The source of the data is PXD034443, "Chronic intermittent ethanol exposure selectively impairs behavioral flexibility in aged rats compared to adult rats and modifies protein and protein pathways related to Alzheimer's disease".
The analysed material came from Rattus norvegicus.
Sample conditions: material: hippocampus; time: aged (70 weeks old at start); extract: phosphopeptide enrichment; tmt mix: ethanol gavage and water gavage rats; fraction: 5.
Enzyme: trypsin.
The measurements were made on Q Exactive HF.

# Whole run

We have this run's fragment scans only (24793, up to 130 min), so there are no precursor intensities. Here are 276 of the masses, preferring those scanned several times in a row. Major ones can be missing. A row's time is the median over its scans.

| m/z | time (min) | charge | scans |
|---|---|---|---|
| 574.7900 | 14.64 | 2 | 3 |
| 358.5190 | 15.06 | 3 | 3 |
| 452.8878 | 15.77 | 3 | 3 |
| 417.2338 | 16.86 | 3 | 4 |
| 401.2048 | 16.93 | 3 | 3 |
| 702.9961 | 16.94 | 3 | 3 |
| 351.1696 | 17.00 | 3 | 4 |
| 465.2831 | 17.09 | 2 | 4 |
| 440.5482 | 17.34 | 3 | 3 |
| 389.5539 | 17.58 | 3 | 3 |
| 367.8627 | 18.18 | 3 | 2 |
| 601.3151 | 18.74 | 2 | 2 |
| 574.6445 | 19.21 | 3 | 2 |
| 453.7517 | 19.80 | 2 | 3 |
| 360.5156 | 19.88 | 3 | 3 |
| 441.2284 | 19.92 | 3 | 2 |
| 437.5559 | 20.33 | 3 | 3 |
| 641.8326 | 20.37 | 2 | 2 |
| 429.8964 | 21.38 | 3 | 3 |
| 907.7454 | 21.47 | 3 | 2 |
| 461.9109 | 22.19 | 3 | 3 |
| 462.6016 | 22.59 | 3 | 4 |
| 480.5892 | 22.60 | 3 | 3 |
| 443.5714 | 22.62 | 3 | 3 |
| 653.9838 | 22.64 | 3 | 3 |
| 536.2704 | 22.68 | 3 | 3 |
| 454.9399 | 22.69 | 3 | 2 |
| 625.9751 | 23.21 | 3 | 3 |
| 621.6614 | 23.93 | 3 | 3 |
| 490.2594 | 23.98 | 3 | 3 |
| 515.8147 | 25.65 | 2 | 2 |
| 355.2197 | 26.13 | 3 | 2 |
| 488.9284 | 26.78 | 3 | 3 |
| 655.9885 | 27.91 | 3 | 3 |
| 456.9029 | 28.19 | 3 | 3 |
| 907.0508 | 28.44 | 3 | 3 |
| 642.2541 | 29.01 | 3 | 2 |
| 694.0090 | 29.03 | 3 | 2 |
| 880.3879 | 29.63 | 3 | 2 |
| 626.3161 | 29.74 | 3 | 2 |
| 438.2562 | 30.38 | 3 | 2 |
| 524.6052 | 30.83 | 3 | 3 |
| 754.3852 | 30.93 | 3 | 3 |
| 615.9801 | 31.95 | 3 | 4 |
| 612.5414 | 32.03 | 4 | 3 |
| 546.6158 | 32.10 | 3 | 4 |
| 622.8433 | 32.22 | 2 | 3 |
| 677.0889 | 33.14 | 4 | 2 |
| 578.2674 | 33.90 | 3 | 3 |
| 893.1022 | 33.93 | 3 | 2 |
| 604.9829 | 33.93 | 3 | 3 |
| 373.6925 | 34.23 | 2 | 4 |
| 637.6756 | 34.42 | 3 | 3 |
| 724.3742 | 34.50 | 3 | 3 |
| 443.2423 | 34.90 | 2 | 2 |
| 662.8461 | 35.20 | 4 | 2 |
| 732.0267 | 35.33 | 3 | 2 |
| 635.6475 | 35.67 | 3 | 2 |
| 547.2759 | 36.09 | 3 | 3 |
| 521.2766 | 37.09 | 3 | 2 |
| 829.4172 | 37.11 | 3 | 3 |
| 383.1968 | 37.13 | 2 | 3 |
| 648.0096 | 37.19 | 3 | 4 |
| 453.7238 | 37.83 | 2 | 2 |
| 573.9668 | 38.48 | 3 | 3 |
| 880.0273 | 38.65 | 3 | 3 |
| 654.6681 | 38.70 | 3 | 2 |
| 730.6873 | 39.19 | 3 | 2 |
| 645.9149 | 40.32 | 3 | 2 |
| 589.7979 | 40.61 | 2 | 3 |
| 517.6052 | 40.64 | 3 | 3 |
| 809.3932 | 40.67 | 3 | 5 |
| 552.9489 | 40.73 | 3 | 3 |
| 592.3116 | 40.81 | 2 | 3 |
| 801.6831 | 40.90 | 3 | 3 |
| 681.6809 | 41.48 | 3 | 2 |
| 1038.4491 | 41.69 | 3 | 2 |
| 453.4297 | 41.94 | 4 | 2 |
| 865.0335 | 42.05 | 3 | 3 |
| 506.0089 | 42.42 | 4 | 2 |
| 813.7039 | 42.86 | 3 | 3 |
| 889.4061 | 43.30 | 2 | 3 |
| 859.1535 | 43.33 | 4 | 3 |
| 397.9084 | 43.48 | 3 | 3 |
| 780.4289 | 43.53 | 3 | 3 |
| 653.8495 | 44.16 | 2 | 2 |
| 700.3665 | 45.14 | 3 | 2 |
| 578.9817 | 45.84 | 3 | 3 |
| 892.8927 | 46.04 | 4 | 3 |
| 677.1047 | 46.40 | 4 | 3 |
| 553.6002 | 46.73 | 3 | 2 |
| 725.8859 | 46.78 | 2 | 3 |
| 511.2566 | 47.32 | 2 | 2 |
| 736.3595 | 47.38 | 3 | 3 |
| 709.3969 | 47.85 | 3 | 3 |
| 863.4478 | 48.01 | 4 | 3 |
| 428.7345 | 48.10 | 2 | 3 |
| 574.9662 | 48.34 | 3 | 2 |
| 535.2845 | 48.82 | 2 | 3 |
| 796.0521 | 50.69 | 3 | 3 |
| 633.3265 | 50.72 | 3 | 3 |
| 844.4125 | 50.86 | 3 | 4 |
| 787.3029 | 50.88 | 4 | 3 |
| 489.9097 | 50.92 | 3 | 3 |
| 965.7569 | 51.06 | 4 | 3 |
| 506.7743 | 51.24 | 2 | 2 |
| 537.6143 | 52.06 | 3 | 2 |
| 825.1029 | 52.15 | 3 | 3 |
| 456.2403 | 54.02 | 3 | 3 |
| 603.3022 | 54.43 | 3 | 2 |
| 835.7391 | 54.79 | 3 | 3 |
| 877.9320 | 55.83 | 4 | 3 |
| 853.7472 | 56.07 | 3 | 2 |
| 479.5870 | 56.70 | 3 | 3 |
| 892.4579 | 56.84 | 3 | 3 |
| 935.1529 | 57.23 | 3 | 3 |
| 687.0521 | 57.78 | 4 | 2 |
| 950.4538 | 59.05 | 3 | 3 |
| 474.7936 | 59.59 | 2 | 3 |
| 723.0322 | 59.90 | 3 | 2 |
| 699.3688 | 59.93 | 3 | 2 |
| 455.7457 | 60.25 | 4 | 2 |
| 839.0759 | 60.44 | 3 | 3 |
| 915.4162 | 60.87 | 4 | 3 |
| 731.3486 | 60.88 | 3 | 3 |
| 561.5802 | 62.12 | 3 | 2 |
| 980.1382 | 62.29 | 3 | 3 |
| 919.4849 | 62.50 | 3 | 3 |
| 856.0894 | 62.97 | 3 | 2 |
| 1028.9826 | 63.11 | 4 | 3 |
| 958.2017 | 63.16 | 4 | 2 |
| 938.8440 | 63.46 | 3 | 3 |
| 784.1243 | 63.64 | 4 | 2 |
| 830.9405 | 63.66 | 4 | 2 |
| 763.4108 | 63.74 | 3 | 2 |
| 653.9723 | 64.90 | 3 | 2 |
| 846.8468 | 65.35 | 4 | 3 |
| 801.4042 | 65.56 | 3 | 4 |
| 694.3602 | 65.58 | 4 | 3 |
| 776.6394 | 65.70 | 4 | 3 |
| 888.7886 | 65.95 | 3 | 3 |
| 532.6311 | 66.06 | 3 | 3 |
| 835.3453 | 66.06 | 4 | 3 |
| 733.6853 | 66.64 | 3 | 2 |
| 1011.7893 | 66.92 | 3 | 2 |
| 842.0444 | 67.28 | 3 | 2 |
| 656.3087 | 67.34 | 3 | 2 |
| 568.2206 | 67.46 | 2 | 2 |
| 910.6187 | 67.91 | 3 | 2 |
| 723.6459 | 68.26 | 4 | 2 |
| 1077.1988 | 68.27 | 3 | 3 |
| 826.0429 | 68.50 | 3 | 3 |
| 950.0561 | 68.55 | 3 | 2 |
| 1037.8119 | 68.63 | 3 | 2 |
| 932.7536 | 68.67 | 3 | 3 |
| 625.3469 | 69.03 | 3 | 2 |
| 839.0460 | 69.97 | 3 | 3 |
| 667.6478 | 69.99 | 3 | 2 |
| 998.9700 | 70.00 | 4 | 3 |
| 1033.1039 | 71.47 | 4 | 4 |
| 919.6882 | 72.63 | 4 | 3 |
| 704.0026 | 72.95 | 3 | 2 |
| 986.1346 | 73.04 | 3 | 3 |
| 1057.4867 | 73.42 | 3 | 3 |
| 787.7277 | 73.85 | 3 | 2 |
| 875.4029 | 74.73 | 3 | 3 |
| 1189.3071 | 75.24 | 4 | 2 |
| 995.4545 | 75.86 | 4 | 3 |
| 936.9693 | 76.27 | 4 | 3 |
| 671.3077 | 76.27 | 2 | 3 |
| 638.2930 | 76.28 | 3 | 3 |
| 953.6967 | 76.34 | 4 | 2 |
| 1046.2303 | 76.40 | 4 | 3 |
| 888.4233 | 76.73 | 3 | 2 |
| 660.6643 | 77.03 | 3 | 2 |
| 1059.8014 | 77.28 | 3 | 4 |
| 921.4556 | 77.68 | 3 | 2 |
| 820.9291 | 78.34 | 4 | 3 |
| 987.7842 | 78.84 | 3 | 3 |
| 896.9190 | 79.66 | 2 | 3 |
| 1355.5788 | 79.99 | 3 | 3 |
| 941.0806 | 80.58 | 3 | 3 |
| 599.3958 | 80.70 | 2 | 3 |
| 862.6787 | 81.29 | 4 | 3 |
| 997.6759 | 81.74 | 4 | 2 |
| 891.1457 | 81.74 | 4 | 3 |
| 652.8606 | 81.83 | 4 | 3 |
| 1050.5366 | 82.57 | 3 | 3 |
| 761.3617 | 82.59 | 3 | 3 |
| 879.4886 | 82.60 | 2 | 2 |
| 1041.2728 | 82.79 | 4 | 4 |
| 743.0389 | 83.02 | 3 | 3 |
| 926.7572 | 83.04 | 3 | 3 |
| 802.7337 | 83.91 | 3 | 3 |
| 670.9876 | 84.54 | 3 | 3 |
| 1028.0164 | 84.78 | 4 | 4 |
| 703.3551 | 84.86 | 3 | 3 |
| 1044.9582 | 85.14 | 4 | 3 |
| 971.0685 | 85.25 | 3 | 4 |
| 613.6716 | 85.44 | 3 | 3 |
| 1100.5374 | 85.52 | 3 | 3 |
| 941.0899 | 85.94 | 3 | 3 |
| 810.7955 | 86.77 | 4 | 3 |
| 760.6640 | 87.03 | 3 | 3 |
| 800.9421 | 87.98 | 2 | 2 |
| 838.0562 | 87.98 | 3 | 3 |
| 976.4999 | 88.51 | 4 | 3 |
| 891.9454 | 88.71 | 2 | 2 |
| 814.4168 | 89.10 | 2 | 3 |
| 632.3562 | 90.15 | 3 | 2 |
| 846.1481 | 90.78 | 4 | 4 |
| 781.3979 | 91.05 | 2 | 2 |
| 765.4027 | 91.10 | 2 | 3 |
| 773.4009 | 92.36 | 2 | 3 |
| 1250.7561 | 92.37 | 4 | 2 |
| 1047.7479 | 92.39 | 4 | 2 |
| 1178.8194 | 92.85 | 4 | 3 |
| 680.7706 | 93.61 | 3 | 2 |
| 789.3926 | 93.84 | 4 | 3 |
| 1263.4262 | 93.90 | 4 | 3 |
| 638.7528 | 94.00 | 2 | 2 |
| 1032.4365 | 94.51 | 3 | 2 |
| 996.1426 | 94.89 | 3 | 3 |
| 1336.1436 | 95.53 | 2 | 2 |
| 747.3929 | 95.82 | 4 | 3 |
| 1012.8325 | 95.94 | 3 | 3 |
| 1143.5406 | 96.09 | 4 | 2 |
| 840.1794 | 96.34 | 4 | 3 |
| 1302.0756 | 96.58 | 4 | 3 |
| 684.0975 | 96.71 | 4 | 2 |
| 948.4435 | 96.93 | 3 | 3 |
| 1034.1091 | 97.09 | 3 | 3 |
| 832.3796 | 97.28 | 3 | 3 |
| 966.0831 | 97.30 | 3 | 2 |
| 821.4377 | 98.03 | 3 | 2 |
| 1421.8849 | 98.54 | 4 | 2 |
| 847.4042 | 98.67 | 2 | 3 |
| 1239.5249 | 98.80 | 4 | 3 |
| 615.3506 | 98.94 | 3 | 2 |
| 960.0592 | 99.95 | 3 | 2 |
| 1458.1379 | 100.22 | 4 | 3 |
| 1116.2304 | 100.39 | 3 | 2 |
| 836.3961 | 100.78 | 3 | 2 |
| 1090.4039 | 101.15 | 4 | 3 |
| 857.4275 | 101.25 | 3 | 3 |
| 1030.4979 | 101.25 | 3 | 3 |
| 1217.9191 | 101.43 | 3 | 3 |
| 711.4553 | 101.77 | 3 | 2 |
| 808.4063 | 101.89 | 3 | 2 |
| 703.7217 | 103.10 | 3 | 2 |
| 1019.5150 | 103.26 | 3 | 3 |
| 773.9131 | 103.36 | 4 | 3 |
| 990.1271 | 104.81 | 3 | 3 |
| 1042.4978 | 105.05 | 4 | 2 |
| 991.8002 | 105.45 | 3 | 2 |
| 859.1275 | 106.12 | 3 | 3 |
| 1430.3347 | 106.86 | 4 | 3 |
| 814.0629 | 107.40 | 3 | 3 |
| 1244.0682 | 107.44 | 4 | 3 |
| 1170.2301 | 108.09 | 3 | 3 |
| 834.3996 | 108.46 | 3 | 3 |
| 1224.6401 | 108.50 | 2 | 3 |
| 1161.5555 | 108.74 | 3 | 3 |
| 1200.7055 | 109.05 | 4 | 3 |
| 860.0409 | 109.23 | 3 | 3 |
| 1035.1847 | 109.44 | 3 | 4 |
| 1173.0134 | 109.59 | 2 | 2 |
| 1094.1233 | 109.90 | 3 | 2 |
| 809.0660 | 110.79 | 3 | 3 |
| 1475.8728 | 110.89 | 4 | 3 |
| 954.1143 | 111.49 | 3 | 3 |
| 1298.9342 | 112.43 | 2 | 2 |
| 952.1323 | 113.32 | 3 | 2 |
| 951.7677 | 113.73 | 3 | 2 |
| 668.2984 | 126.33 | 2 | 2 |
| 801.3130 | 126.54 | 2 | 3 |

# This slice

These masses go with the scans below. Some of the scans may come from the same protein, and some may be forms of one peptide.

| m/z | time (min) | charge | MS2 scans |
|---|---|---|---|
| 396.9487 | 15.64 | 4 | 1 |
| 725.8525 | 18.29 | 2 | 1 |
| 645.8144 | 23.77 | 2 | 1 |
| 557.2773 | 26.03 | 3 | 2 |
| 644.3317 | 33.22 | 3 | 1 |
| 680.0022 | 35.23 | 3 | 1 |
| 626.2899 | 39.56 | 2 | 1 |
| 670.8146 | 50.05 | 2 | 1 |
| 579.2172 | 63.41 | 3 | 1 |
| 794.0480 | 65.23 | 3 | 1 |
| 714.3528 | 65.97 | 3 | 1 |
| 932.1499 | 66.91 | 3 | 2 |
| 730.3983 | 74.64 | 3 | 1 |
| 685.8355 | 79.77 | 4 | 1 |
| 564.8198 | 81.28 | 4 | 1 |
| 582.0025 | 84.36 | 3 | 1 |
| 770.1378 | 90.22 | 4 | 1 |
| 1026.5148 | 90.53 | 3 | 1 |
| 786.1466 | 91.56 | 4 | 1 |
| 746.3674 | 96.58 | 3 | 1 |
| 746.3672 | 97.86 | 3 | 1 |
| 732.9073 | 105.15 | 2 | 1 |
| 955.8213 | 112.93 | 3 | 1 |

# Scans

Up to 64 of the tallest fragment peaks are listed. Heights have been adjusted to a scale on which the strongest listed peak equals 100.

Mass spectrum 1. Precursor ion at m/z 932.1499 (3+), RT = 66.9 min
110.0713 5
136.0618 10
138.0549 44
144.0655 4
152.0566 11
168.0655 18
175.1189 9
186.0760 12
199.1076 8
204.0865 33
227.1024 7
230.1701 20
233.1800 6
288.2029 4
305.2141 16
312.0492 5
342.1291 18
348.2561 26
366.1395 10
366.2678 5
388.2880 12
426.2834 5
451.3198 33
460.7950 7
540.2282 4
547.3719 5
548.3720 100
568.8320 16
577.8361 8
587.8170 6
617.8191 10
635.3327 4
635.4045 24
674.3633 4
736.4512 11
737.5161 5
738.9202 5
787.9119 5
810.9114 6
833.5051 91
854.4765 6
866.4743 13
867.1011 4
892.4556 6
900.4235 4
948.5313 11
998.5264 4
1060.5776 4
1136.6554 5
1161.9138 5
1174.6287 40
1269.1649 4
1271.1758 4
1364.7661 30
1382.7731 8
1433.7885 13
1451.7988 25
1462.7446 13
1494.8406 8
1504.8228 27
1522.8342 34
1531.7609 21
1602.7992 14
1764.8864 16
First choice: [TMTpro]-K[TMTpro]NS[Phospho]TDLDSAPEDPTSPK[TMTpro], probability 0.95
Protein: Protein capicua homolog (Cic, A0A8I6APH0)
Fragment matches: {"int PT": 199.11, "int PE": 227.10, "cleaved tag": 305.21, "int PED": 342.13, "b2 2+": 426.28, "y1": 451.32, "b3-H3PO4 2+": 460.80, "int PEDPT": 540.23, "y2": 548.37, "b5-H3PO4 2+": 568.83, "y8 2+": 587.82, "b5 2+": 617.82, "y3": 635.40, "b6 2+": 674.36, "y4": 736.45, "b1": 737.52, "b9 2+": 810.91, "y5": 833.51, "y6": 948.53, "b5-H3PO4": 1136.66, "y8": 1174.63, "b7-H3PO4": 1364.77, "b8-H3PO4": 1451.80, "b7": 1462.74, "b9-H3PO4": 1522.83, "b8-H2O": 1531.76, "b9-H2O": 1602.80}

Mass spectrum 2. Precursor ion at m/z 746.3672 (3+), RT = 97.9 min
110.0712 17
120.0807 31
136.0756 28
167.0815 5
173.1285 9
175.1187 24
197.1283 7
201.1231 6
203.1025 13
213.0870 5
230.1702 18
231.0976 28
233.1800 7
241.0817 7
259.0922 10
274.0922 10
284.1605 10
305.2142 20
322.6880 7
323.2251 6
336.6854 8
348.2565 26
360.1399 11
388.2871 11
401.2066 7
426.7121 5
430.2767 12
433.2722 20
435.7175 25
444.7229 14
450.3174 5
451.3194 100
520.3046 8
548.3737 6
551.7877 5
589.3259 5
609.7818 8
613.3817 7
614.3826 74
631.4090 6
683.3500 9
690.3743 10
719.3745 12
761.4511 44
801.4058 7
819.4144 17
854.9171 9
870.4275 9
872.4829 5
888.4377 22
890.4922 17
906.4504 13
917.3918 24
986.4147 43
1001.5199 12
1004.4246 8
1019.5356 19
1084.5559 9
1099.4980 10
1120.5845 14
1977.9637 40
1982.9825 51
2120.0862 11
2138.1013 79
First choice: [TMTpro]-QSS[Phospho]TESITEEFYK[TMTpro], probability 0.90; [TMTpro]-QSST[Phospho]ESITEEFYK[TMTpro], probability 0.10
Protein: A-kinase anchor protein SPHKAP (Sphkap, P0C6C0)
Fragment matches (best match): {"imm. F": 120.08, "imm. Y": 136.08, "int SI-CO": 173.13, "int SI": 201.12, "int TE-CO": 203.10, "int TE-H2O": 213.09, "int TE": 231.10, "int EE-H2O": 241.08, "int EE": 259.09, "cleaved tag": 305.21, "int TEE": 360.14, "b1": 433.27, "y1": 451.32, "b2": 520.30, "y6-H2O 2+": 551.79, "b3-H3PO4": 589.33, "y2": 614.38, "b4-H3PO4": 690.37, "y3": 761.45, "b5-H3PO4": 819.41, "y4-H2O": 872.48, "y4": 890.49, "b6-H3PO4": 906.45, "b5": 917.39, "b6-H2O": 986.41, "y5-H2O": 1001.52, "b6": 1004.42, "y5": 1019.54, "b7-H2O": 1099.50, "y6": 1120.58}

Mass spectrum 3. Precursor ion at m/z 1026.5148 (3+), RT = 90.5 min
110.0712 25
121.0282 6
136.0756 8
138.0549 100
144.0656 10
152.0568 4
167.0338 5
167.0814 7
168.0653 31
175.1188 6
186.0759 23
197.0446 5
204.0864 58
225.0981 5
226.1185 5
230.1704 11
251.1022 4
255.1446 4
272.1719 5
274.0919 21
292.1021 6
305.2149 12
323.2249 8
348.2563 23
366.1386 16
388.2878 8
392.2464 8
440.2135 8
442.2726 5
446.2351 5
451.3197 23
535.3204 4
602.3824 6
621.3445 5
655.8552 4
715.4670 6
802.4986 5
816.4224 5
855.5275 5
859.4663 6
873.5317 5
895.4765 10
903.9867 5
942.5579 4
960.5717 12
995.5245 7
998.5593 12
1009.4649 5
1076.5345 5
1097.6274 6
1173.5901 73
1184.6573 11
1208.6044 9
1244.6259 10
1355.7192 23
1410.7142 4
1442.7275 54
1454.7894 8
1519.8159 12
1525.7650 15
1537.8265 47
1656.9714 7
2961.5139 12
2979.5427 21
First choice: [TMTpro]-SPLLSASHSGNVT[Phospho]PTAPPYLQESSPR, probability 0.99
Protein: Type 2 phosphatidylinositol 4,5-bisphosphate 4-phosphatase (Pip4p2, Q4V888)
Fragment matches: {"imm. H": 110.07, "imm. Y": 136.08, "y1": 175.12, "int SH": 225.10, "y2-NH3": 255.14, "y2": 272.17, "cleaved tag": 305.21, "b1": 392.25, "y4": 446.24, "b3": 602.38, "b10 2+": 621.34, "b4": 715.47, "b5": 802.50, "y7": 816.42, "b6-H2O": 855.53, "b6": 873.53, "b16-H3PO4 2+": 903.99, "b7-H2O": 942.56, "b7": 960.57, "y9": 1076.53, "b8": 1097.63, "y10": 1173.59, "b9": 1184.66, "y11": 1244.63, "b11": 1355.72, "y13": 1442.73, "b12": 1454.79, "y14-H3PO4": 1525.77, "b13-H3PO4": 1537.83}

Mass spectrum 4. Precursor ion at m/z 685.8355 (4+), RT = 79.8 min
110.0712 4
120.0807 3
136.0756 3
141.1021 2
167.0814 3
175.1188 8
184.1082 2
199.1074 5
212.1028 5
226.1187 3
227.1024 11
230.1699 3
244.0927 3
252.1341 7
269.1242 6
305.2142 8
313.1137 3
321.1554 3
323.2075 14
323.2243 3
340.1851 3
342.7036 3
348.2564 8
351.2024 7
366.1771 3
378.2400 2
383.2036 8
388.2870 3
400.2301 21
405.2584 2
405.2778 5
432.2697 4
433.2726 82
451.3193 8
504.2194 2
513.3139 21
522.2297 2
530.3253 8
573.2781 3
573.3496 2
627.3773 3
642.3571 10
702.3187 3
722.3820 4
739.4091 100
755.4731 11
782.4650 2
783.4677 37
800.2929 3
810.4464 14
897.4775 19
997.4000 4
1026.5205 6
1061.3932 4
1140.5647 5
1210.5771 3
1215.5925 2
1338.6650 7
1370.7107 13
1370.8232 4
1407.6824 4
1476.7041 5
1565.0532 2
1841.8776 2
First choice: [TMTpro]-QPPGVPNGPSS[Phospho]PTNESAPELPQR, probability 0.90; [TMTpro]-QPPGVPNGPS[Phospho]SPTNESAPELPQR, probability 0.05
Protein: WAS/WASL interacting protein family, member 2 (Wipf2, D3ZUD3)
Fragment matches (best match): {"y1": 175.12, "int PN-CO": 184.11, "int PT": 199.11, "int PN": 212.10, "int PQ": 226.12, "int PE": 227.10, "int NE": 244.09, "int PPG": 252.13, "int PNG": 269.12, "cleaved tag": 305.21, "int PEL": 340.19, "int PPGV": 351.20, "int PNGP": 366.18, "y3-NH3": 383.20, "y3": 400.23, "a1": 405.28, "b1": 433.27, "y4": 513.31, "b2": 530.33, "b3": 627.38, "y5": 642.36, "y6-NH3": 722.38, "y6": 739.41, "a5": 755.47, "b5": 783.47, "y7": 810.45, "y8": 897.48, "y9": 1026.52, "y10": 1140.56, "y12": 1338.67, "y13-H3PO4": 1407.68}

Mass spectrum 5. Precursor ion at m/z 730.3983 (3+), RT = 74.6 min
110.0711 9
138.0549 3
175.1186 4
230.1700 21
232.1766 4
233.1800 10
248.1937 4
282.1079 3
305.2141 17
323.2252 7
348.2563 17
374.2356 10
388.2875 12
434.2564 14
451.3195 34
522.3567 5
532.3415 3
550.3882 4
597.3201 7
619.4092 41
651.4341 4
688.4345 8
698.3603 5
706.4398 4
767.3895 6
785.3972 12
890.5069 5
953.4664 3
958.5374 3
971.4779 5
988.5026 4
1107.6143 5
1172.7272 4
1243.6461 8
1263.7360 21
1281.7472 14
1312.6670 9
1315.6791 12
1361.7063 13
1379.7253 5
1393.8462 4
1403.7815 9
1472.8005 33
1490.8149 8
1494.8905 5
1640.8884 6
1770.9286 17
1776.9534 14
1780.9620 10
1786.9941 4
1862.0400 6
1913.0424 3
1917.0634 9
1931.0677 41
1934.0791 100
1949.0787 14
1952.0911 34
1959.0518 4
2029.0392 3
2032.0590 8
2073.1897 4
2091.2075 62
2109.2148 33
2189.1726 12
First choice: [TMTpro]-EYTSWK[TMTpro]S[Phospho]PAK[TMTpro], probability 0.99
Protein: Dystrobrevin, alpha (Dtna, A0A8I6AQU5)
Fragment matches: {"cleaved tag": 305.21, "b1": 434.26, "y1": 451.32, "y2": 522.36, "b2": 597.32, "y3": 619.41, "y4-H3PO4": 688.43, "b3": 698.36, "b4-H2O": 767.39, "b4": 785.40, "b5-H2O": 953.47, "b5": 971.48, "y7-H3PO4": 1393.85, "b6": 1403.78, "b7-H3PO4": 1472.80, "y8-H3PO4": 1494.89, "b9-H3PO4": 1640.89, "prec": 2189.17}

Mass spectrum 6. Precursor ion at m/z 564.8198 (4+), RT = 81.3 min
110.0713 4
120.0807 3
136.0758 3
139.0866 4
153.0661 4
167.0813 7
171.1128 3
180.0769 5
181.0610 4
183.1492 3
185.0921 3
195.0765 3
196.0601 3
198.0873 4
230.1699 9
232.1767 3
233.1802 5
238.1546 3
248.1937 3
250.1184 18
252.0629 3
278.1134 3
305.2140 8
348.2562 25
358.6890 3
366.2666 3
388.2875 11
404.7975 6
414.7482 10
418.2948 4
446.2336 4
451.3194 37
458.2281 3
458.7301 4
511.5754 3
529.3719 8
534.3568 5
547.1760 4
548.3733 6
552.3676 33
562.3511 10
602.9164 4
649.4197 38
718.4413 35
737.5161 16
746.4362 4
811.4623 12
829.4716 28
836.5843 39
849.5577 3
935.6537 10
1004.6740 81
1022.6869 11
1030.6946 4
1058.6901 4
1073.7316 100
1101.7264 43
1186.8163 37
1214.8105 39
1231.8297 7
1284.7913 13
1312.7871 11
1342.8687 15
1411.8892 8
First choice: [TMTpro]-K[TMTpro]VVS[Phospho]PLQS[Phospho]PTK[TMTpro], probability 0.99
Protein: Pleckstrin homology domain containing A7 (Plekha7, A0A8I6A1V7)
Fragment matches: {"cleaved tag": 305.21, "y1": 451.32, "y2-H2O": 534.36, "y2": 552.37, "y3": 649.42, "y4-H3PO4": 718.44, "b1": 737.52, "b2": 836.58, "b3": 935.65, "b4-H3PO4": 1004.67, "b5-H3PO4": 1101.73, "b6-H3PO4": 1214.81, "a6": 1284.79, "b6": 1312.79, "b7-H3PO4": 1342.87}

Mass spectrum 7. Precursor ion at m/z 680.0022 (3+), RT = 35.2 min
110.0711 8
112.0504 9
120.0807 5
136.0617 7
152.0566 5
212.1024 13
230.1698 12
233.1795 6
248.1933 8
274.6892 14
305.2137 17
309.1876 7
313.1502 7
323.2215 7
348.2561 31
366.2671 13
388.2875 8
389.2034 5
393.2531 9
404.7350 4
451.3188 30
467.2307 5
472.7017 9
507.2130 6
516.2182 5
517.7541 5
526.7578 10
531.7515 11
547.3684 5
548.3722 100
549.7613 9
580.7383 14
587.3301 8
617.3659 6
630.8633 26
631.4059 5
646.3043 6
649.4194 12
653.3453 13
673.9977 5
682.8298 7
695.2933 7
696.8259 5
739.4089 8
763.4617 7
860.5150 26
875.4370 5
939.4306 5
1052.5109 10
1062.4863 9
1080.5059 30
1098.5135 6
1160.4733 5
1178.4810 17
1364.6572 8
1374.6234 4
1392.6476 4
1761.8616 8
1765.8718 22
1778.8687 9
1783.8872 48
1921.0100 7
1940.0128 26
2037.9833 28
First choice: [TMTpro]-RSS[Phospho]C[Carbamidomethyl]SSEPNTPK[TMTpro], probability 0.60; [TMTpro]-RS[Phospho]SC[Carbamidomethyl]SSEPNTPK[TMTpro], probability 0.35
Protein: Protein capicua homolog (Cic, A0A8I6APH0)
Fragment matches (best match): {"int PN": 212.10, "y2 2+": 274.69, "cleaved tag": 305.21, "b3-H3PO4 2+": 309.19, "int PNT": 313.15, "b4-H3PO4 2+": 389.20, "y1": 451.32, "b5-H2O 2+": 472.70, "b6-H2O 2+": 516.22, "y2": 548.37, "b7-H2O 2+": 580.74, "b3-H3PO4": 617.37, "y3-H2O": 631.41, "b9-H3PO4 2+": 646.30, "y3": 649.42, "prec-H2O 3+": 674.00, "b9 2+": 695.29, "b10-H3PO4 2+": 696.83, "y4": 763.46, "y5": 860.52, "b7-H3PO4": 1080.51, "b7-H2O": 1160.47, "b7": 1178.48, "b10-H3PO4": 1392.65, "prec": 2037.98}

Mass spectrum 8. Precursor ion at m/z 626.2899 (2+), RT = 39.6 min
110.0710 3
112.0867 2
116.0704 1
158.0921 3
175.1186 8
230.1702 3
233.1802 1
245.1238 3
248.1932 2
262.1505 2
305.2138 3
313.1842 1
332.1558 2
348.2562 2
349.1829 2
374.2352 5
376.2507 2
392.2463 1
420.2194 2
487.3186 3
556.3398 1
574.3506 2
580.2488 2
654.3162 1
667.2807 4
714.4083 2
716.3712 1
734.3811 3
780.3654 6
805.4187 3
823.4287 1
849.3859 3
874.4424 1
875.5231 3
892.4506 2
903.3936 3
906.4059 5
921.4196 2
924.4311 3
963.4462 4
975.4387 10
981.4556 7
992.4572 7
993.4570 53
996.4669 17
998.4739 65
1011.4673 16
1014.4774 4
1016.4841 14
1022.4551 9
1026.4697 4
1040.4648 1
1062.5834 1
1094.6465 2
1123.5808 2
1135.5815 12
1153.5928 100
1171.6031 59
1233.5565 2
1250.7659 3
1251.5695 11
First choice: [TMTpro]-S[Phospho]LSC[Carbamidomethyl]ASSR, probability 0.90
Protein: Dystrobrevin, alpha (Dtna, A0A8I6AQU5)
Fragment matches: {"imm. R-NH3": 112.09, "y1-NH3": 158.09, "y1": 175.12, "y2-NH3": 245.12, "y2": 262.15, "cleaved tag": 305.21, "y3-NH3": 332.16, "y3": 349.18, "y4": 420.22, "b2-H3PO4": 487.32, "b3-H3PO4": 574.35, "y5": 580.25, "b3-H2O": 654.32, "y6": 667.28, "b4-H3PO4": 734.38, "y7": 780.37, "b5-H3PO4": 805.42, "b6-H3PO4": 892.45, "b5": 903.39, "prec": 1251.57}

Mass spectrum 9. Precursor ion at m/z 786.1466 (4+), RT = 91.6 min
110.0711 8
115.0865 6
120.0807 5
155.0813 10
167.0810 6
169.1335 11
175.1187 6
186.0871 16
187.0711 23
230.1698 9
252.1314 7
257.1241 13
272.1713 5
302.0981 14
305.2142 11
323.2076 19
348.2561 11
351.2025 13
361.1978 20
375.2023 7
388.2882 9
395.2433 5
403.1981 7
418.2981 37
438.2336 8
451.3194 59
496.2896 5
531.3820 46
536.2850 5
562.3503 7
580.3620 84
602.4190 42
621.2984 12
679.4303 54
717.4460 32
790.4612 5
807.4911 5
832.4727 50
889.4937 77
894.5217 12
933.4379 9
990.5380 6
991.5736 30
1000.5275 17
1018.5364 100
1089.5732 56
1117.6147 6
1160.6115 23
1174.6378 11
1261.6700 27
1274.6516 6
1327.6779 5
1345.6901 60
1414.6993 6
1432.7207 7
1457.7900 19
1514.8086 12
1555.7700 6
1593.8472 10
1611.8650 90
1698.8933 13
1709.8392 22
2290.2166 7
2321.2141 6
First choice: [TMTpro]-IIADDGEAANASPGPVSGGS[Phospho]PSQVEK[TMTpro], probability 0.95
Protein: A-kinase anchor protein SPHKAP (Sphkap, P0C6C0)
Fragment matches: {"int PG": 155.08, "int AN": 186.09, "int AD": 187.07, "int AAN": 257.12, "int ADD": 302.10, "cleaved tag": 305.21, "int PGPV": 351.20, "y4-H2O 2+": 395.24, "b1": 418.30, "int PGPVS": 438.23, "y1": 451.32, "y6 2+": 496.29, "b2": 531.38, "y2-H2O": 562.35, "y2": 580.36, "b3": 602.42, "y3": 679.43, "b4": 717.45, "y4-NH3": 790.46, "y4": 807.49, "b5": 832.47, "b6": 889.49, "y5": 894.52, "a7": 990.54, "y6": 991.57, "b7-H2O": 1000.53, "b7": 1018.54, "b8": 1089.57, "y8-H3PO4": 1117.61, "b9": 1160.61, "y9-H3PO4": 1174.64, "y10-H3PO4": 1261.67, "b10": 1274.65, "b11-H2O": 1327.68, "b11": 1345.69, "b12-H2O": 1414.70, "b12": 1432.72, "y12-H3PO4": 1457.79, "y13-H3PO4": 1514.81, "y12": 1555.77, "y14-H3PO4": 1611.87, "y15-H3PO4": 1698.89, "y14": 1709.84}

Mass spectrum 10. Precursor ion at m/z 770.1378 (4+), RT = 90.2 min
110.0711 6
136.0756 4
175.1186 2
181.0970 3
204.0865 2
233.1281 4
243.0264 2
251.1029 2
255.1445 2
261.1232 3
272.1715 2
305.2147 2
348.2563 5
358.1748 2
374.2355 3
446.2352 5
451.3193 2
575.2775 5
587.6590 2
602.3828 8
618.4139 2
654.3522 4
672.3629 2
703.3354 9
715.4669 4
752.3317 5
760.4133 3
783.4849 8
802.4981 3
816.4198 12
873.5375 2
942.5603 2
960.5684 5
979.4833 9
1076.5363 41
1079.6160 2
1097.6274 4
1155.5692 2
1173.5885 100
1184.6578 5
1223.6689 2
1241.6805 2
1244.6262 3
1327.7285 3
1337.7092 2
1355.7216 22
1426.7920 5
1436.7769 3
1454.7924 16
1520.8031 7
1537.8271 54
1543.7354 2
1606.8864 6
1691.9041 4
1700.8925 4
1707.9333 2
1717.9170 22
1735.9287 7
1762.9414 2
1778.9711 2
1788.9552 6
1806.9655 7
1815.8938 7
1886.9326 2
Same neutral mass as scan 3, at another charge and at about the same time. Recurring here: that scan's b12, y1, y2, y4, y7, y9, y10 and y11.
First choice: [TMTpro]-SPLLSASHSGNVT[Phospho]PTAPPYLQESSPR, probability 0.95
Protein: Type 2 phosphatidylinositol 4,5-bisphosphate 4-phosphatase (Pip4p2, Q4V888)
Fragment matches: {"imm. H": 110.07, "imm. Y": 136.08, "y1": 175.12, "int PY-CO": 233.13, "y2-NH3": 255.14, "int PY": 261.12, "y2": 272.17, "cleaved tag": 305.21, "int PPY": 358.17, "y4": 446.24, "y5": 575.28, "b3": 602.38, "y6": 703.34, "b4": 715.47, "b5": 802.50, "y7": 816.42, "b6": 873.54, "b7-H2O": 942.56, "b7": 960.57, "y8": 979.48, "y9": 1076.54, "b8-H2O": 1079.62, "b8": 1097.63, "y10-H2O": 1155.57, "y10": 1173.59, "b9": 1184.66, "b10-H2O": 1223.67, "b10": 1241.68, "y11": 1244.63, "a11": 1327.73, "b11-H2O": 1337.71, "b11": 1355.72, "a12": 1426.79, "b12-H2O": 1436.78, "b12": 1454.79, "b13-H3PO4": 1537.83, "b15-H3PO4": 1735.93, "b16-H3PO4": 1806.97, "b15-H2O": 1815.89, "b16-H2O": 1886.93}

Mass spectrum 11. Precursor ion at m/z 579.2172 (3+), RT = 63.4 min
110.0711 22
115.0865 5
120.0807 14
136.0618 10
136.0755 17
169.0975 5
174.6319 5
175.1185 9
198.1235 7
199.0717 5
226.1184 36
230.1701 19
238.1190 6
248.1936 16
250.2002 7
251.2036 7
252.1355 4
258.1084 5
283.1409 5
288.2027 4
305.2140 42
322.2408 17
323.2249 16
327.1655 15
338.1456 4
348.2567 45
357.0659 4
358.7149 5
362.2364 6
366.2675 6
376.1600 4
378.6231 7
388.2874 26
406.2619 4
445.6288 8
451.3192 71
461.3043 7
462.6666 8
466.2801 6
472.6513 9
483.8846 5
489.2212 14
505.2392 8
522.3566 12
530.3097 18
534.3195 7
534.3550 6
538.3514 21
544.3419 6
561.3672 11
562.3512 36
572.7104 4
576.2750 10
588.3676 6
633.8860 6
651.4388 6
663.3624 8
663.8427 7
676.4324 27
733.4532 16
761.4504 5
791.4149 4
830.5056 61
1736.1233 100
First choice: none found

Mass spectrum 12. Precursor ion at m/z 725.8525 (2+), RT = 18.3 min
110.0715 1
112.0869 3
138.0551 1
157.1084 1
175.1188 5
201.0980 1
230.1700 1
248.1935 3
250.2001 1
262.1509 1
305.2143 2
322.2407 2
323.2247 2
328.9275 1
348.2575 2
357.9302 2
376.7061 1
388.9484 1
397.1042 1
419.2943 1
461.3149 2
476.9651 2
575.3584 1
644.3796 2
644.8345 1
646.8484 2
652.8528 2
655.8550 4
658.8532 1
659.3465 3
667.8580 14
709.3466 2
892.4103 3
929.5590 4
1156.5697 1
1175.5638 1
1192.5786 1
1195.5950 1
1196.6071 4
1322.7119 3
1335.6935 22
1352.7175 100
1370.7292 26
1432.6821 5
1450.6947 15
First choice: [TMTpro]-RNS[Phospho]SSSVSSR, probability 0.85
Protein: Rho GTPase-activating protein 7 (Dlc1, Q63744)
Fragment matches: {"imm. R-NH3": 112.09, "y1-H2O": 157.11, "y1": 175.12, "y2": 262.15, "cleaved tag": 305.21, "b1": 461.31, "b2": 575.36, "b3-H3PO4": 644.38, "y7": 709.35, "y9-H3PO4": 892.41, "prec": 1450.69}

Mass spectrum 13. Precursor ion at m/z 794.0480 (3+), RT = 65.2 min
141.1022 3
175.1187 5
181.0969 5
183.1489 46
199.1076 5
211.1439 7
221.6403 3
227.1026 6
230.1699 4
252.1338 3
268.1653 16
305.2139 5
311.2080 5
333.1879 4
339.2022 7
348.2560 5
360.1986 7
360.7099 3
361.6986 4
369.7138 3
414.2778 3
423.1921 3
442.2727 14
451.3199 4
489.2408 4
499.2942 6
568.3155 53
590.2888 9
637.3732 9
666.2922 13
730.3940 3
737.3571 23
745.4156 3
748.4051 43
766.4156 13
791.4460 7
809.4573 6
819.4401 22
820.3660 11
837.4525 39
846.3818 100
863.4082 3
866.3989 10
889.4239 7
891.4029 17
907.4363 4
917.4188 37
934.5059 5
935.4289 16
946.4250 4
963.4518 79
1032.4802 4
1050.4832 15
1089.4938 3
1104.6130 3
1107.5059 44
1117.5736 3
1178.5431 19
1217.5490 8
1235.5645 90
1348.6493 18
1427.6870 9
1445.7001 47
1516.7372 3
First choice: [TMTpro]-HGS[Phospho]PTAPIGAGSPEFTEQGR, probability 0.99
Protein: Pleckstrin homology domain containing A7 (Plekha7, A0A8I6A1V7)
Fragment matches: {"y1": 175.12, "int PT-H2O": 181.10, "int PI-CO": 183.15, "int PT": 199.11, "int PI": 211.14, "b1 2+": 221.64, "int PE": 227.10, "int PIG": 268.17, "cleaved tag": 305.21, "b4-H3PO4 2+": 333.19, "int APIG": 339.20, "y3": 360.20, "a1": 414.28, "b1": 442.27, "y4": 489.24, "b2": 499.29, "b3-H3PO4": 568.32, "y5": 590.29, "b3": 666.29, "y6": 737.36, "b5-H3PO4": 766.42, "b6-H3PO4": 837.45, "b5-H2O": 846.38, "y7": 866.40, "a6": 907.44, "b6-H2O": 917.42, "b7-H3PO4": 934.51, "b6": 935.43, "y8-NH3": 946.43, "y8": 963.45, "b7": 1032.48, "y9": 1050.48, "y10-H2O": 1089.49, "b9-H3PO4": 1104.61, "y10": 1107.51, "y11": 1178.54, "y12-H2O": 1217.55, "y12": 1235.56, "y13": 1348.65, "y14-H2O": 1427.69, "y14": 1445.70, "y15": 1516.74}

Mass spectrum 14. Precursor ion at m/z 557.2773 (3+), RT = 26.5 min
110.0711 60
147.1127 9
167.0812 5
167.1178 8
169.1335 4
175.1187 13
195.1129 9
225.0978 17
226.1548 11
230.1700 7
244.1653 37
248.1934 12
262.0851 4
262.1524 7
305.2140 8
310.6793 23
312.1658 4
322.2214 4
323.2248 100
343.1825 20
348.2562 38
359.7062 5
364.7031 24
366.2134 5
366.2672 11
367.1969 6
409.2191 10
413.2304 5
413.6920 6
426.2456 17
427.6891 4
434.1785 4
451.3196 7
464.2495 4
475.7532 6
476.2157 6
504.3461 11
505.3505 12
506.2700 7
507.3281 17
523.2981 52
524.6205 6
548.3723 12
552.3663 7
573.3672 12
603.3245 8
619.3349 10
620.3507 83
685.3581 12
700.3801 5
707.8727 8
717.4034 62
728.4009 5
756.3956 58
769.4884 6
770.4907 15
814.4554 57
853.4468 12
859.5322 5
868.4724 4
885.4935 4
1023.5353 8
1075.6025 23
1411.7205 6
First choice: [TMTpro]-HS[Phospho]SSAPPPPPPGR as its M+2 isotope, probability 0.35; [TMTpro]-HSSS[Phospho]APPPPPPGR as its M+2 isotope, probability 0.35; [TMTpro]-HSS[Phospho]SAPPPPPPGR as its M+2 isotope, probability 0.20
Protein: WAS/WASL interacting protein family, member 2 (Wipf2, D3ZUD3)
Fragment matches (best match): {"imm. H": 110.07, "int PP-CO": 167.12, "y1": 175.12, "int PP": 195.11, "y5 2+": 262.15, "cleaved tag": 305.21, "y6 2+": 310.68, "y3-NH3": 312.17, "b4-H3PO4 2+": 343.18, "y4-NH3": 409.22, "y4": 426.25, "b5 2+": 427.69, "b7-H3PO4 2+": 475.75, "b6 2+": 476.22, "y5-NH3": 506.27, "y5": 523.30, "y6-NH3": 603.32, "y6": 620.35, "b4-H3PO4": 685.36, "y7-NH3": 700.38, "y7": 717.40, "b5-H3PO4": 756.40, "y8": 814.46, "b6-H3PO4": 853.45, "y9-NH3": 868.47, "y9": 885.49}

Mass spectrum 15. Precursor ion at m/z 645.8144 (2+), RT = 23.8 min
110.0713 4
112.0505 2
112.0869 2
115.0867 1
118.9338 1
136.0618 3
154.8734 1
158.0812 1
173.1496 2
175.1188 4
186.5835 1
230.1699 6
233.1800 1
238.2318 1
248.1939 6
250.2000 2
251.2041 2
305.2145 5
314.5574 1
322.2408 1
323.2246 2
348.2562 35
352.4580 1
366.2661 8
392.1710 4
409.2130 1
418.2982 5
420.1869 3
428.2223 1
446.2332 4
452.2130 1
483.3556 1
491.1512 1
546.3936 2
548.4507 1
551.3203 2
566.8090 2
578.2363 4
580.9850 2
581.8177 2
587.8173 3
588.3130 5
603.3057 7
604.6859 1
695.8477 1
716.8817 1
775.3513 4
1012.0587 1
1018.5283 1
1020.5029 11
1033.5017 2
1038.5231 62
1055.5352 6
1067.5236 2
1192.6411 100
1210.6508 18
First choice: no confident match

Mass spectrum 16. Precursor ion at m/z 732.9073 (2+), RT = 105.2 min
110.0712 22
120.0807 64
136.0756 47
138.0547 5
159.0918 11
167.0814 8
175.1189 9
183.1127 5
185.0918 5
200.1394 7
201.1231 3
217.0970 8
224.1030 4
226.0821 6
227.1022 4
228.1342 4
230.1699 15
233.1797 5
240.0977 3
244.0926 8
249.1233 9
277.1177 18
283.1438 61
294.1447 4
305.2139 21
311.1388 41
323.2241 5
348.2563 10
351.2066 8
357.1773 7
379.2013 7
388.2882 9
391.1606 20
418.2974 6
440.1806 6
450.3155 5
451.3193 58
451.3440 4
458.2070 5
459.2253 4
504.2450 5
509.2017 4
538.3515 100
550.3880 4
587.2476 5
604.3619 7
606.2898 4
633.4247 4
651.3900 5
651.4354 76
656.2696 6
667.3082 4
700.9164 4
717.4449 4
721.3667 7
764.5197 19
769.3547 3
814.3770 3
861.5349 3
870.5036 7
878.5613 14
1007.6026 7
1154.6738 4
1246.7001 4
First choice: FYFENLLSK[TMTpro], probability 0.99
Protein: Calcium/calmodulin-dependent protein kinase type II subunit gamma (Camk2g, P11730)
Fragment matches: {"imm. F": 120.08, "imm. Y": 136.08, "int LS-H2O": 183.11, "int NL-CO": 200.14, "int LS": 201.12, "int EN-H2O": 226.08, "int NL": 228.13, "int EN": 244.09, "int FE-CO": 249.12, "int FE": 277.12, "a2": 283.14, "cleaved tag": 305.21, "b2": 311.14, "int ENL": 357.18, "int FEN": 391.16, "int YFE": 440.18, "y1": 451.32, "b3": 458.21, "int FENL": 504.25, "y2": 538.35, "b4": 587.25, "y3-H2O": 633.42, "y3": 651.44, "y4": 764.52, "b6": 814.38, "y5-NH3": 861.53, "y5": 878.56, "y6": 1007.60, "y7": 1154.67}

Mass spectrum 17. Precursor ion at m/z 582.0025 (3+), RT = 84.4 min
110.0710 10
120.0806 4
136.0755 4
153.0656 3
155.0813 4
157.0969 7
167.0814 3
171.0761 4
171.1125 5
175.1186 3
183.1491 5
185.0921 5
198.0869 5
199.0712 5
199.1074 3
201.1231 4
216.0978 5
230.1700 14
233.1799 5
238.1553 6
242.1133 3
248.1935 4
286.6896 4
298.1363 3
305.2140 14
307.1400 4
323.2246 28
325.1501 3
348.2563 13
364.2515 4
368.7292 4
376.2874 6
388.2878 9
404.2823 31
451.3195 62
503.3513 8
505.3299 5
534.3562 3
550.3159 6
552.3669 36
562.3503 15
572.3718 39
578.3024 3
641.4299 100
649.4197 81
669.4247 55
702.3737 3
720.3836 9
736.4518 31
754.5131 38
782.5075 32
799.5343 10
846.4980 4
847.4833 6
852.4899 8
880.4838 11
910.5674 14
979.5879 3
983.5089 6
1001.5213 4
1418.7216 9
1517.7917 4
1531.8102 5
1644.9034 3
Compared with scan 6, the neutral mass is about 512.26 Da lighter. The peaks in common include that scan's y1, y2 and y3.
First choice: [TMTpro]-VVS[Phospho]PLQSPTK[TMTpro], probability 0.99
Protein: Pleckstrin homology domain containing A7 (Plekha7, A0A8I6A1V7)
Fragment matches: {"int SP-CO": 157.10, "int SP-H2O": 167.08, "int PT-CO": 171.11, "int SP": 185.09, "int QS-H2O": 198.09, "int PT": 199.11, "int QS": 216.10, "cleaved tag": 305.21, "y4 2+": 368.73, "a1": 376.29, "b1": 404.28, "y1": 451.32, "b2": 503.35, "y2-H2O": 534.36, "y2": 552.37, "b3-H3PO4": 572.37, "y3": 649.42, "b4-H3PO4": 669.42, "y4": 736.45, "b5-H3PO4": 782.51, "y5-H2O": 846.50, "y5-NH3": 847.48, "a5": 852.49, "b5": 880.48, "b6-H3PO4": 910.57}

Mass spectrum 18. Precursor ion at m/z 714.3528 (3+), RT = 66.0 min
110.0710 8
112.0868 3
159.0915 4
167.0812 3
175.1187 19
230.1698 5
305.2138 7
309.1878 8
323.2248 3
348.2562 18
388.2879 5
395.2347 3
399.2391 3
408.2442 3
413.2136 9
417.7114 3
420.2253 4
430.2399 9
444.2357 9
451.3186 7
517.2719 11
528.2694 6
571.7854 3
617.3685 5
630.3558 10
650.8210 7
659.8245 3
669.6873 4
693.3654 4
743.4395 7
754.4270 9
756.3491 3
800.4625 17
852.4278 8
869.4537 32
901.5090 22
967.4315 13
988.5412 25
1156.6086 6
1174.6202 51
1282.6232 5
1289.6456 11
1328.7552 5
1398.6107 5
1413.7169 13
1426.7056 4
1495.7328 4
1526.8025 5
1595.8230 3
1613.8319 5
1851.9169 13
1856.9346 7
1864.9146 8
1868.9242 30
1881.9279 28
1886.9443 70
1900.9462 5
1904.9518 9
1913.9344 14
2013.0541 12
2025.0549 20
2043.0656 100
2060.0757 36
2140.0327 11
First choice: [TMTpro]-RSS[Phospho]HDWSTGLLSPSAR, probability 0.55; [TMTpro]-RS[Phospho]SHDWSTGLLSPSAR, probability 0.45
Protein: A-kinase anchor protein SPHKAP (Sphkap, P0C6C0)
Fragment matches (best match): {"imm. H": 110.07, "imm. R-NH3": 112.09, "imm. W": 159.09, "y1": 175.12, "cleaved tag": 305.21, "b3-H3PO4 2+": 309.19, "y4-NH3": 413.21, "y4": 430.24, "y5": 517.27, "b6-H3PO4 2+": 528.27, "b7-H3PO4 2+": 571.79, "b3-H3PO4": 617.37, "y6": 630.36, "b9-H3PO4 2+": 650.82, "y7": 743.44, "b4-H3PO4": 754.43, "b10 2+": 756.35, "y8": 800.46, "b5-H3PO4": 869.45, "y9": 901.51, "b5": 967.43, "y10": 988.54, "y11-H2O": 1156.61, "y11": 1174.62, "y12": 1289.65, "b9": 1398.61, "b10-H3PO4": 1413.72, "y13": 1426.71, "y14-H3PO4": 1495.73, "b11-H3PO4": 1526.80, "b12-H3PO4": 1613.83}

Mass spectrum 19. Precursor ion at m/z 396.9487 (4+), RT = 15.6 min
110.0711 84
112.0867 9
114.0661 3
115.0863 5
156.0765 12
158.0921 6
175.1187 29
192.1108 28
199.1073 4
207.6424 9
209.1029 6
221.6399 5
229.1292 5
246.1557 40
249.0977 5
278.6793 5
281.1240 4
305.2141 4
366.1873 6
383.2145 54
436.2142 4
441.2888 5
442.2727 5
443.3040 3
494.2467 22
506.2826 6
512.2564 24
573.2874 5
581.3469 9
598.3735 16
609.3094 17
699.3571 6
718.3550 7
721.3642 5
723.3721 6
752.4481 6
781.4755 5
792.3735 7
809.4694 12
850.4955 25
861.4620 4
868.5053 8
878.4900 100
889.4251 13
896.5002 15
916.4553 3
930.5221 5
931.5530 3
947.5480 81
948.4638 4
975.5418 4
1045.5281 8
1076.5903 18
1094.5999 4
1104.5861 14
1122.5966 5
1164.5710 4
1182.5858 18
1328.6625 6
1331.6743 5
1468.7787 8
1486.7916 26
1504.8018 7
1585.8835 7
First choice: [TMTpro]-HRPGGS[Phospho]PEHAR, probability 0.99
Protein: Coiled-coil domain containing 85A (Ccdc85a, A0ABK0LS67)
Fragment matches: {"imm. H": 110.07, "imm. R-NH3": 112.09, "y1-NH3": 158.09, "y1": 175.12, "y3 2+": 192.11, "int HA": 209.10, "b1 2+": 221.64, "y2-NH3": 229.13, "y2": 246.16, "cleaved tag": 305.21, "y3-NH3": 366.19, "y3": 383.21, "b1": 442.27, "y4-H2O": 494.25, "y4": 512.26, "b2-NH3": 581.35, "b2": 598.37, "y5": 609.31, "b4": 752.45, "a5": 781.48, "y8-H3PO4": 792.37, "b5": 809.47, "b6-H3PO4": 878.49, "y9-H3PO4": 889.43, "b7-H3PO4": 975.54, "y10-H3PO4": 1045.53, "b8-H3PO4": 1104.59}

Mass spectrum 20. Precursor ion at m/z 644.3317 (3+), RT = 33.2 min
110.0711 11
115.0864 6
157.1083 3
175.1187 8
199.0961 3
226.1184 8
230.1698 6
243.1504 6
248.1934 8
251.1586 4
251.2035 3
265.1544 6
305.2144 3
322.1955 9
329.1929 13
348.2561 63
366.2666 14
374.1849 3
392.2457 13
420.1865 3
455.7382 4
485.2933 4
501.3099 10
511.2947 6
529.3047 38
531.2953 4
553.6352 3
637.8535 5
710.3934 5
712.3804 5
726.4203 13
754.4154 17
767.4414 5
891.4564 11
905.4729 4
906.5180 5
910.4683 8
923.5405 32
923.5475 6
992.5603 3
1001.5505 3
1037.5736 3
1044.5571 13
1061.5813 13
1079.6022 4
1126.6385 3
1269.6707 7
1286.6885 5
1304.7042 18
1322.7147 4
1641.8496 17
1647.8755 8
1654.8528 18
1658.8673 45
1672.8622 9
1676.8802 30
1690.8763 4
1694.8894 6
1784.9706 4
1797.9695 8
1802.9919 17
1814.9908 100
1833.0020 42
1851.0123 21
First choice: [TMTpro]-SHPQSS[Phospho]PVLERPGR, probability 0.90; [TMTpro]-SHPQS[Phospho]SPVLERPGR, probability 0.05
Protein: Nicotinamide-nucleotide adenylyltransferase (Nmnat1, A0A8I6ANE3)
Fragment matches (best match): {"imm. H": 110.07, "y1-H2O": 157.11, "y1": 175.12, "y4 2+": 243.15, "b2 2+": 265.15, "cleaved tag": 305.21, "y3": 329.19, "b1": 392.25, "b6-H3PO4 2+": 455.74, "y4": 485.29, "a2": 501.31, "b2-H2O": 511.29, "b2": 529.30, "y6-NH3": 710.39, "a4": 726.42, "b4": 754.42, "y8-NH3": 906.52, "b6-H3PO4": 910.47, "y8": 923.54, "y9-H3PO4": 992.56, "y10-H3PO4": 1079.60, "y12-H3PO4": 1304.70}

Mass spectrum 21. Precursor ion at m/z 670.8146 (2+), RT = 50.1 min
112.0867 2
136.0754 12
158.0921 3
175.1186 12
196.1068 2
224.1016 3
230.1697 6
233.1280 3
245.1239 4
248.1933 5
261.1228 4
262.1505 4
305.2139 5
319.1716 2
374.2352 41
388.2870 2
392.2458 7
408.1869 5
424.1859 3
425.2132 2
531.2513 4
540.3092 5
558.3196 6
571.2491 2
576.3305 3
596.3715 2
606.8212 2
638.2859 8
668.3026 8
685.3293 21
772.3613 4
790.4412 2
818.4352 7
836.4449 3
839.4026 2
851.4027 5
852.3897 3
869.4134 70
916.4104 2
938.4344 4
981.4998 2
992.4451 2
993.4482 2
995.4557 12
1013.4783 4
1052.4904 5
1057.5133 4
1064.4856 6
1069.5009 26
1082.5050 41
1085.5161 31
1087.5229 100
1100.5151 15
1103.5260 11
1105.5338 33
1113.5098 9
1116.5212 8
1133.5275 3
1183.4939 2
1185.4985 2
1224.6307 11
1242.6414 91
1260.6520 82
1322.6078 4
First choice: [TMTpro]-S[Phospho]PSPYYSR, probability 0.99
Protein: Transformer-2 protein homolog beta (Tra2b, P62997)
Fragment matches: {"imm. R-NH3": 112.09, "imm. Y": 136.08, "y1-NH3": 158.09, "y1": 175.12, "y2-NH3": 245.12, "y2": 262.15, "cleaved tag": 305.21, "y3-NH3": 408.19, "int PYY": 424.19, "y3": 425.21, "b3-H3PO4": 558.32, "y4-NH3": 571.25, "b3-H2O": 638.29, "y5-NH3": 668.30, "y5": 685.33, "y6": 772.36, "b5-H3PO4": 818.44, "y7-H2O": 851.40, "y7-NH3": 852.39, "y7": 869.41, "b5": 916.41, "b6-H3PO4": 981.50}

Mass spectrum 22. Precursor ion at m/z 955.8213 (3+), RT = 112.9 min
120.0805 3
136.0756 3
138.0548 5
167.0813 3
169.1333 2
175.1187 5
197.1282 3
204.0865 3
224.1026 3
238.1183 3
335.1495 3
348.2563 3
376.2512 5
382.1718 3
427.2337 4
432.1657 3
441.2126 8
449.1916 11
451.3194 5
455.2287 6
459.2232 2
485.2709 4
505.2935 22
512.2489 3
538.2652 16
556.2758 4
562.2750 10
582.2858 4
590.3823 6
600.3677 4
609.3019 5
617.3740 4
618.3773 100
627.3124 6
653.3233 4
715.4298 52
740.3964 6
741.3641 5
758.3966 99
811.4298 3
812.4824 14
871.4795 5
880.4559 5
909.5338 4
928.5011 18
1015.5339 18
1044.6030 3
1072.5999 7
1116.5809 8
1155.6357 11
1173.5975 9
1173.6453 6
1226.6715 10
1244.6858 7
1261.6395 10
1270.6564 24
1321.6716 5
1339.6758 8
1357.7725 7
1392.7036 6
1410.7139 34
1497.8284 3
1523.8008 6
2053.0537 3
First choice: [TMTpro]-AELPPPYTAIAS[Phospho]PGTSGIPVINC[Carbamidomethyl]R, probability 0.99
Protein: Type 2 phosphatidylinositol 4,5-bisphosphate 4-phosphatase (Pip4p2, Q4V888)
Fragment matches: {"imm. Y": 136.08, "int PV-CO": 169.13, "y1": 175.12, "int PV": 197.13, "y2": 335.15, "a1": 348.26, "b1": 376.25, "y3-NH3": 432.17, "y3": 449.19, "int PPPY": 455.23, "int PPYT": 459.22, "b2": 505.29, "int PPPYT": 556.28, "y4": 562.28, "a3": 590.38, "b3-H2O": 600.37, "b3": 618.38, "y12-NH3 2+": 627.31, "b4": 715.43, "y6-NH3": 741.36, "y6": 758.40, "b5": 812.48, "y7": 871.48, "b6": 909.53, "y8": 928.50, "y9": 1015.53, "a7": 1044.60, "b7": 1072.60, "y10": 1116.58, "b8-H2O": 1155.64, "y11": 1173.60, "b8": 1173.65, "b9-H2O": 1226.67, "b9": 1244.69, "y12": 1270.66, "y13-H3PO4": 1339.68, "b10": 1357.77, "y14-H3PO4": 1410.71, "b12-H3PO4": 1497.83, "y15-H3PO4": 1523.80, "y20-H3PO4": 2053.05}

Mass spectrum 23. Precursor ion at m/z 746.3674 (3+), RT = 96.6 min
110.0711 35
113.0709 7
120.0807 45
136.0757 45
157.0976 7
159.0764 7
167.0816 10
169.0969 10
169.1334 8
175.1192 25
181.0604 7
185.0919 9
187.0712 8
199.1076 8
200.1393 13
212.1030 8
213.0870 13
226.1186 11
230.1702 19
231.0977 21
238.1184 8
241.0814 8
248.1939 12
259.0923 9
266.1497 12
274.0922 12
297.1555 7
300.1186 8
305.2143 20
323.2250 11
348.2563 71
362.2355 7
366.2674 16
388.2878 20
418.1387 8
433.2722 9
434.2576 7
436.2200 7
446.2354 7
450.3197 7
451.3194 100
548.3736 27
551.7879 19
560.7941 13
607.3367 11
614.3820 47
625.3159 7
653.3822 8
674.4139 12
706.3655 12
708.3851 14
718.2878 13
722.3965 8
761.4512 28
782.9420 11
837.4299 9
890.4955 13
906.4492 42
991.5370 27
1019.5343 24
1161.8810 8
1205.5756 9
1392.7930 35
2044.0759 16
Same precursor as scan 2. A modification may sit on another residue here, which would move the fragments between the two sites. Shared peaks include that scan's b1, y1, y2, y3, y4 and y5.
First choice: [TMTpro]-QSSTESIT[Phospho]EEFYK[TMTpro], probability 0.55; [TMTpro]-QSSTES[Phospho]ITEEFYK[TMTpro], probability 0.40
Protein: A-kinase anchor protein SPHKAP (Sphkap, P0C6C0)
Fragment matches (best match): {"imm. F": 120.08, "imm. Y": 136.08, "cleaved tag": 305.21, "b1": 433.27, "y1": 451.32, "y6-H3PO4 2+": 551.79, "b3": 607.34, "y2": 614.38, "b4": 708.39, "y3": 761.45, "b5": 837.43, "y4": 890.50, "b6-H2O": 906.45, "y5": 1019.53}

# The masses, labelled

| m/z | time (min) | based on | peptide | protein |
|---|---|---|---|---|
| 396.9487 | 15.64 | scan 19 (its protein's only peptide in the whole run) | [TMTpro]-HRPGGS[Phospho]PEHAR | Ccdc85a (rests on one peptide) |
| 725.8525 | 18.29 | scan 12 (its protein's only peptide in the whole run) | [TMTpro]-RNS[Phospho]SSSVSSR | Dlc1 (rests on one peptide) |
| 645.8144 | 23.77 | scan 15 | unlabelled | - |
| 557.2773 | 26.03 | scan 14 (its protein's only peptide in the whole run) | [TMTpro]-HS[Phospho]SSAPPPPPPGR as its M+2 isotope (site uncertain) | Wipf2 (rests on one peptide) |
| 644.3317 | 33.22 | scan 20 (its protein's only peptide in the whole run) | [TMTpro]-SHPQSS[Phospho]PVLERPGR (site uncertain) | Nmnat1 (rests on one peptide) |
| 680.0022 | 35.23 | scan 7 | [TMTpro]-RSS[Phospho]C[Carbamidomethyl]SSEPNTPK[TMTpro] (site uncertain) | Cic |
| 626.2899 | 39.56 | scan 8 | [TMTpro]-S[Phospho]LSC[Carbamidomethyl]ASSR | Dtna |
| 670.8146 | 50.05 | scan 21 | [TMTpro]-S[Phospho]PSPYYSR | Tra2b |
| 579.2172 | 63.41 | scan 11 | unlabelled | - |
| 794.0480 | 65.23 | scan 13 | [TMTpro]-HGS[Phospho]PTAPIGAGSPEFTEQGR | Plekha7 |
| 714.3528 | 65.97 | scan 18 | [TMTpro]-RSS[Phospho]HDWSTGLLSPSAR (site uncertain) | Sphkap |
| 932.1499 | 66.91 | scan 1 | [TMTpro]-K[TMTpro]NS[Phospho]TDLDSAPEDPTSPK[TMTpro] | Cic |
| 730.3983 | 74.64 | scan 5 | [TMTpro]-EYTSWK[TMTpro]S[Phospho]PAK[TMTpro] | Dtna |
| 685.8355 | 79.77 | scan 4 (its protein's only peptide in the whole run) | [TMTpro]-QPPGVPNGPSS[Phospho]PTNESAPELPQR (site uncertain) | Wipf2 (rests on one peptide) |
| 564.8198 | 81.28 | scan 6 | [TMTpro]-K[TMTpro]VVS[Phospho]PLQS[Phospho]PTK[TMTpro] | Plekha7 |
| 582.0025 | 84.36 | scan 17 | [TMTpro]-VVS[Phospho]PLQSPTK[TMTpro] | Plekha7 |
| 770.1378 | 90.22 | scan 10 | [TMTpro]-SPLLSASHSGNVT[Phospho]PTAPPYLQESSPR | Pip4p2 |
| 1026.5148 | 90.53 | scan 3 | [TMTpro]-SPLLSASHSGNVT[Phospho]PTAPPYLQESSPR | Pip4p2 |
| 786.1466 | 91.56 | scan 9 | [TMTpro]-IIADDGEAANASPGPVSGGS[Phospho]PSQVEK[TMTpro] | Sphkap |
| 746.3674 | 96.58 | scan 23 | [TMTpro]-QSSTESIT[Phospho]EEFYK[TMTpro] (site uncertain) | Sphkap |
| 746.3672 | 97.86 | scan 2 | [TMTpro]-QSS[Phospho]TESITEEFYK[TMTpro] (site uncertain) | Sphkap |
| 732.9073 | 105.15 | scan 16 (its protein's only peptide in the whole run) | FYFENLLSK[TMTpro] | Camk2g (rests on one peptide) |
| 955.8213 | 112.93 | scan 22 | [TMTpro]-AELPPPYTAIAS[Phospho]PGTSGIPVINC[Carbamidomethyl]R | Pip4p2 |

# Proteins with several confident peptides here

- Scans 1 and 7: 2 peptides of Protein capicua homolog (Cic, A0A8I6APH0). These scans cover residues 2300-2316 and 2322-2333 of its 2513 residues.
- Scans 2, 9, 18 and 23: 3 peptides of A-kinase anchor protein SPHKAP (Sphkap, P0C6C0). These scans cover residues 1165-1177, 1195-1210 and 1304-1329 of its 1683 residues.
- Scans 3, 10 and 22: 2 peptides of Type 2 phosphatidylinositol 4,5-bisphosphate 4-phosphatase (Pip4p2, Q4V888). These scans cover residues 10-59 of its 257 residues.
- Scans 4 and 14: 2 peptides of WAS/WASL interacting protein family, member 2 (Wipf2, D3ZUD3). These scans cover residues 172-184 and 257-279 of its 440 residues.
- Scans 5 and 8: 2 peptides of Dystrobrevin, alpha (Dtna, A0A8I6AQU5). These scans cover residues 288-297 and 306-313 of its 780 residues.
- Scans 6, 13 and 17: 3 peptides of Pleckstrin homology domain containing A7 (Plekha7, A0A8I6A1V7). These scans cover residues 483-502 and 916-926 of its 1311 residues.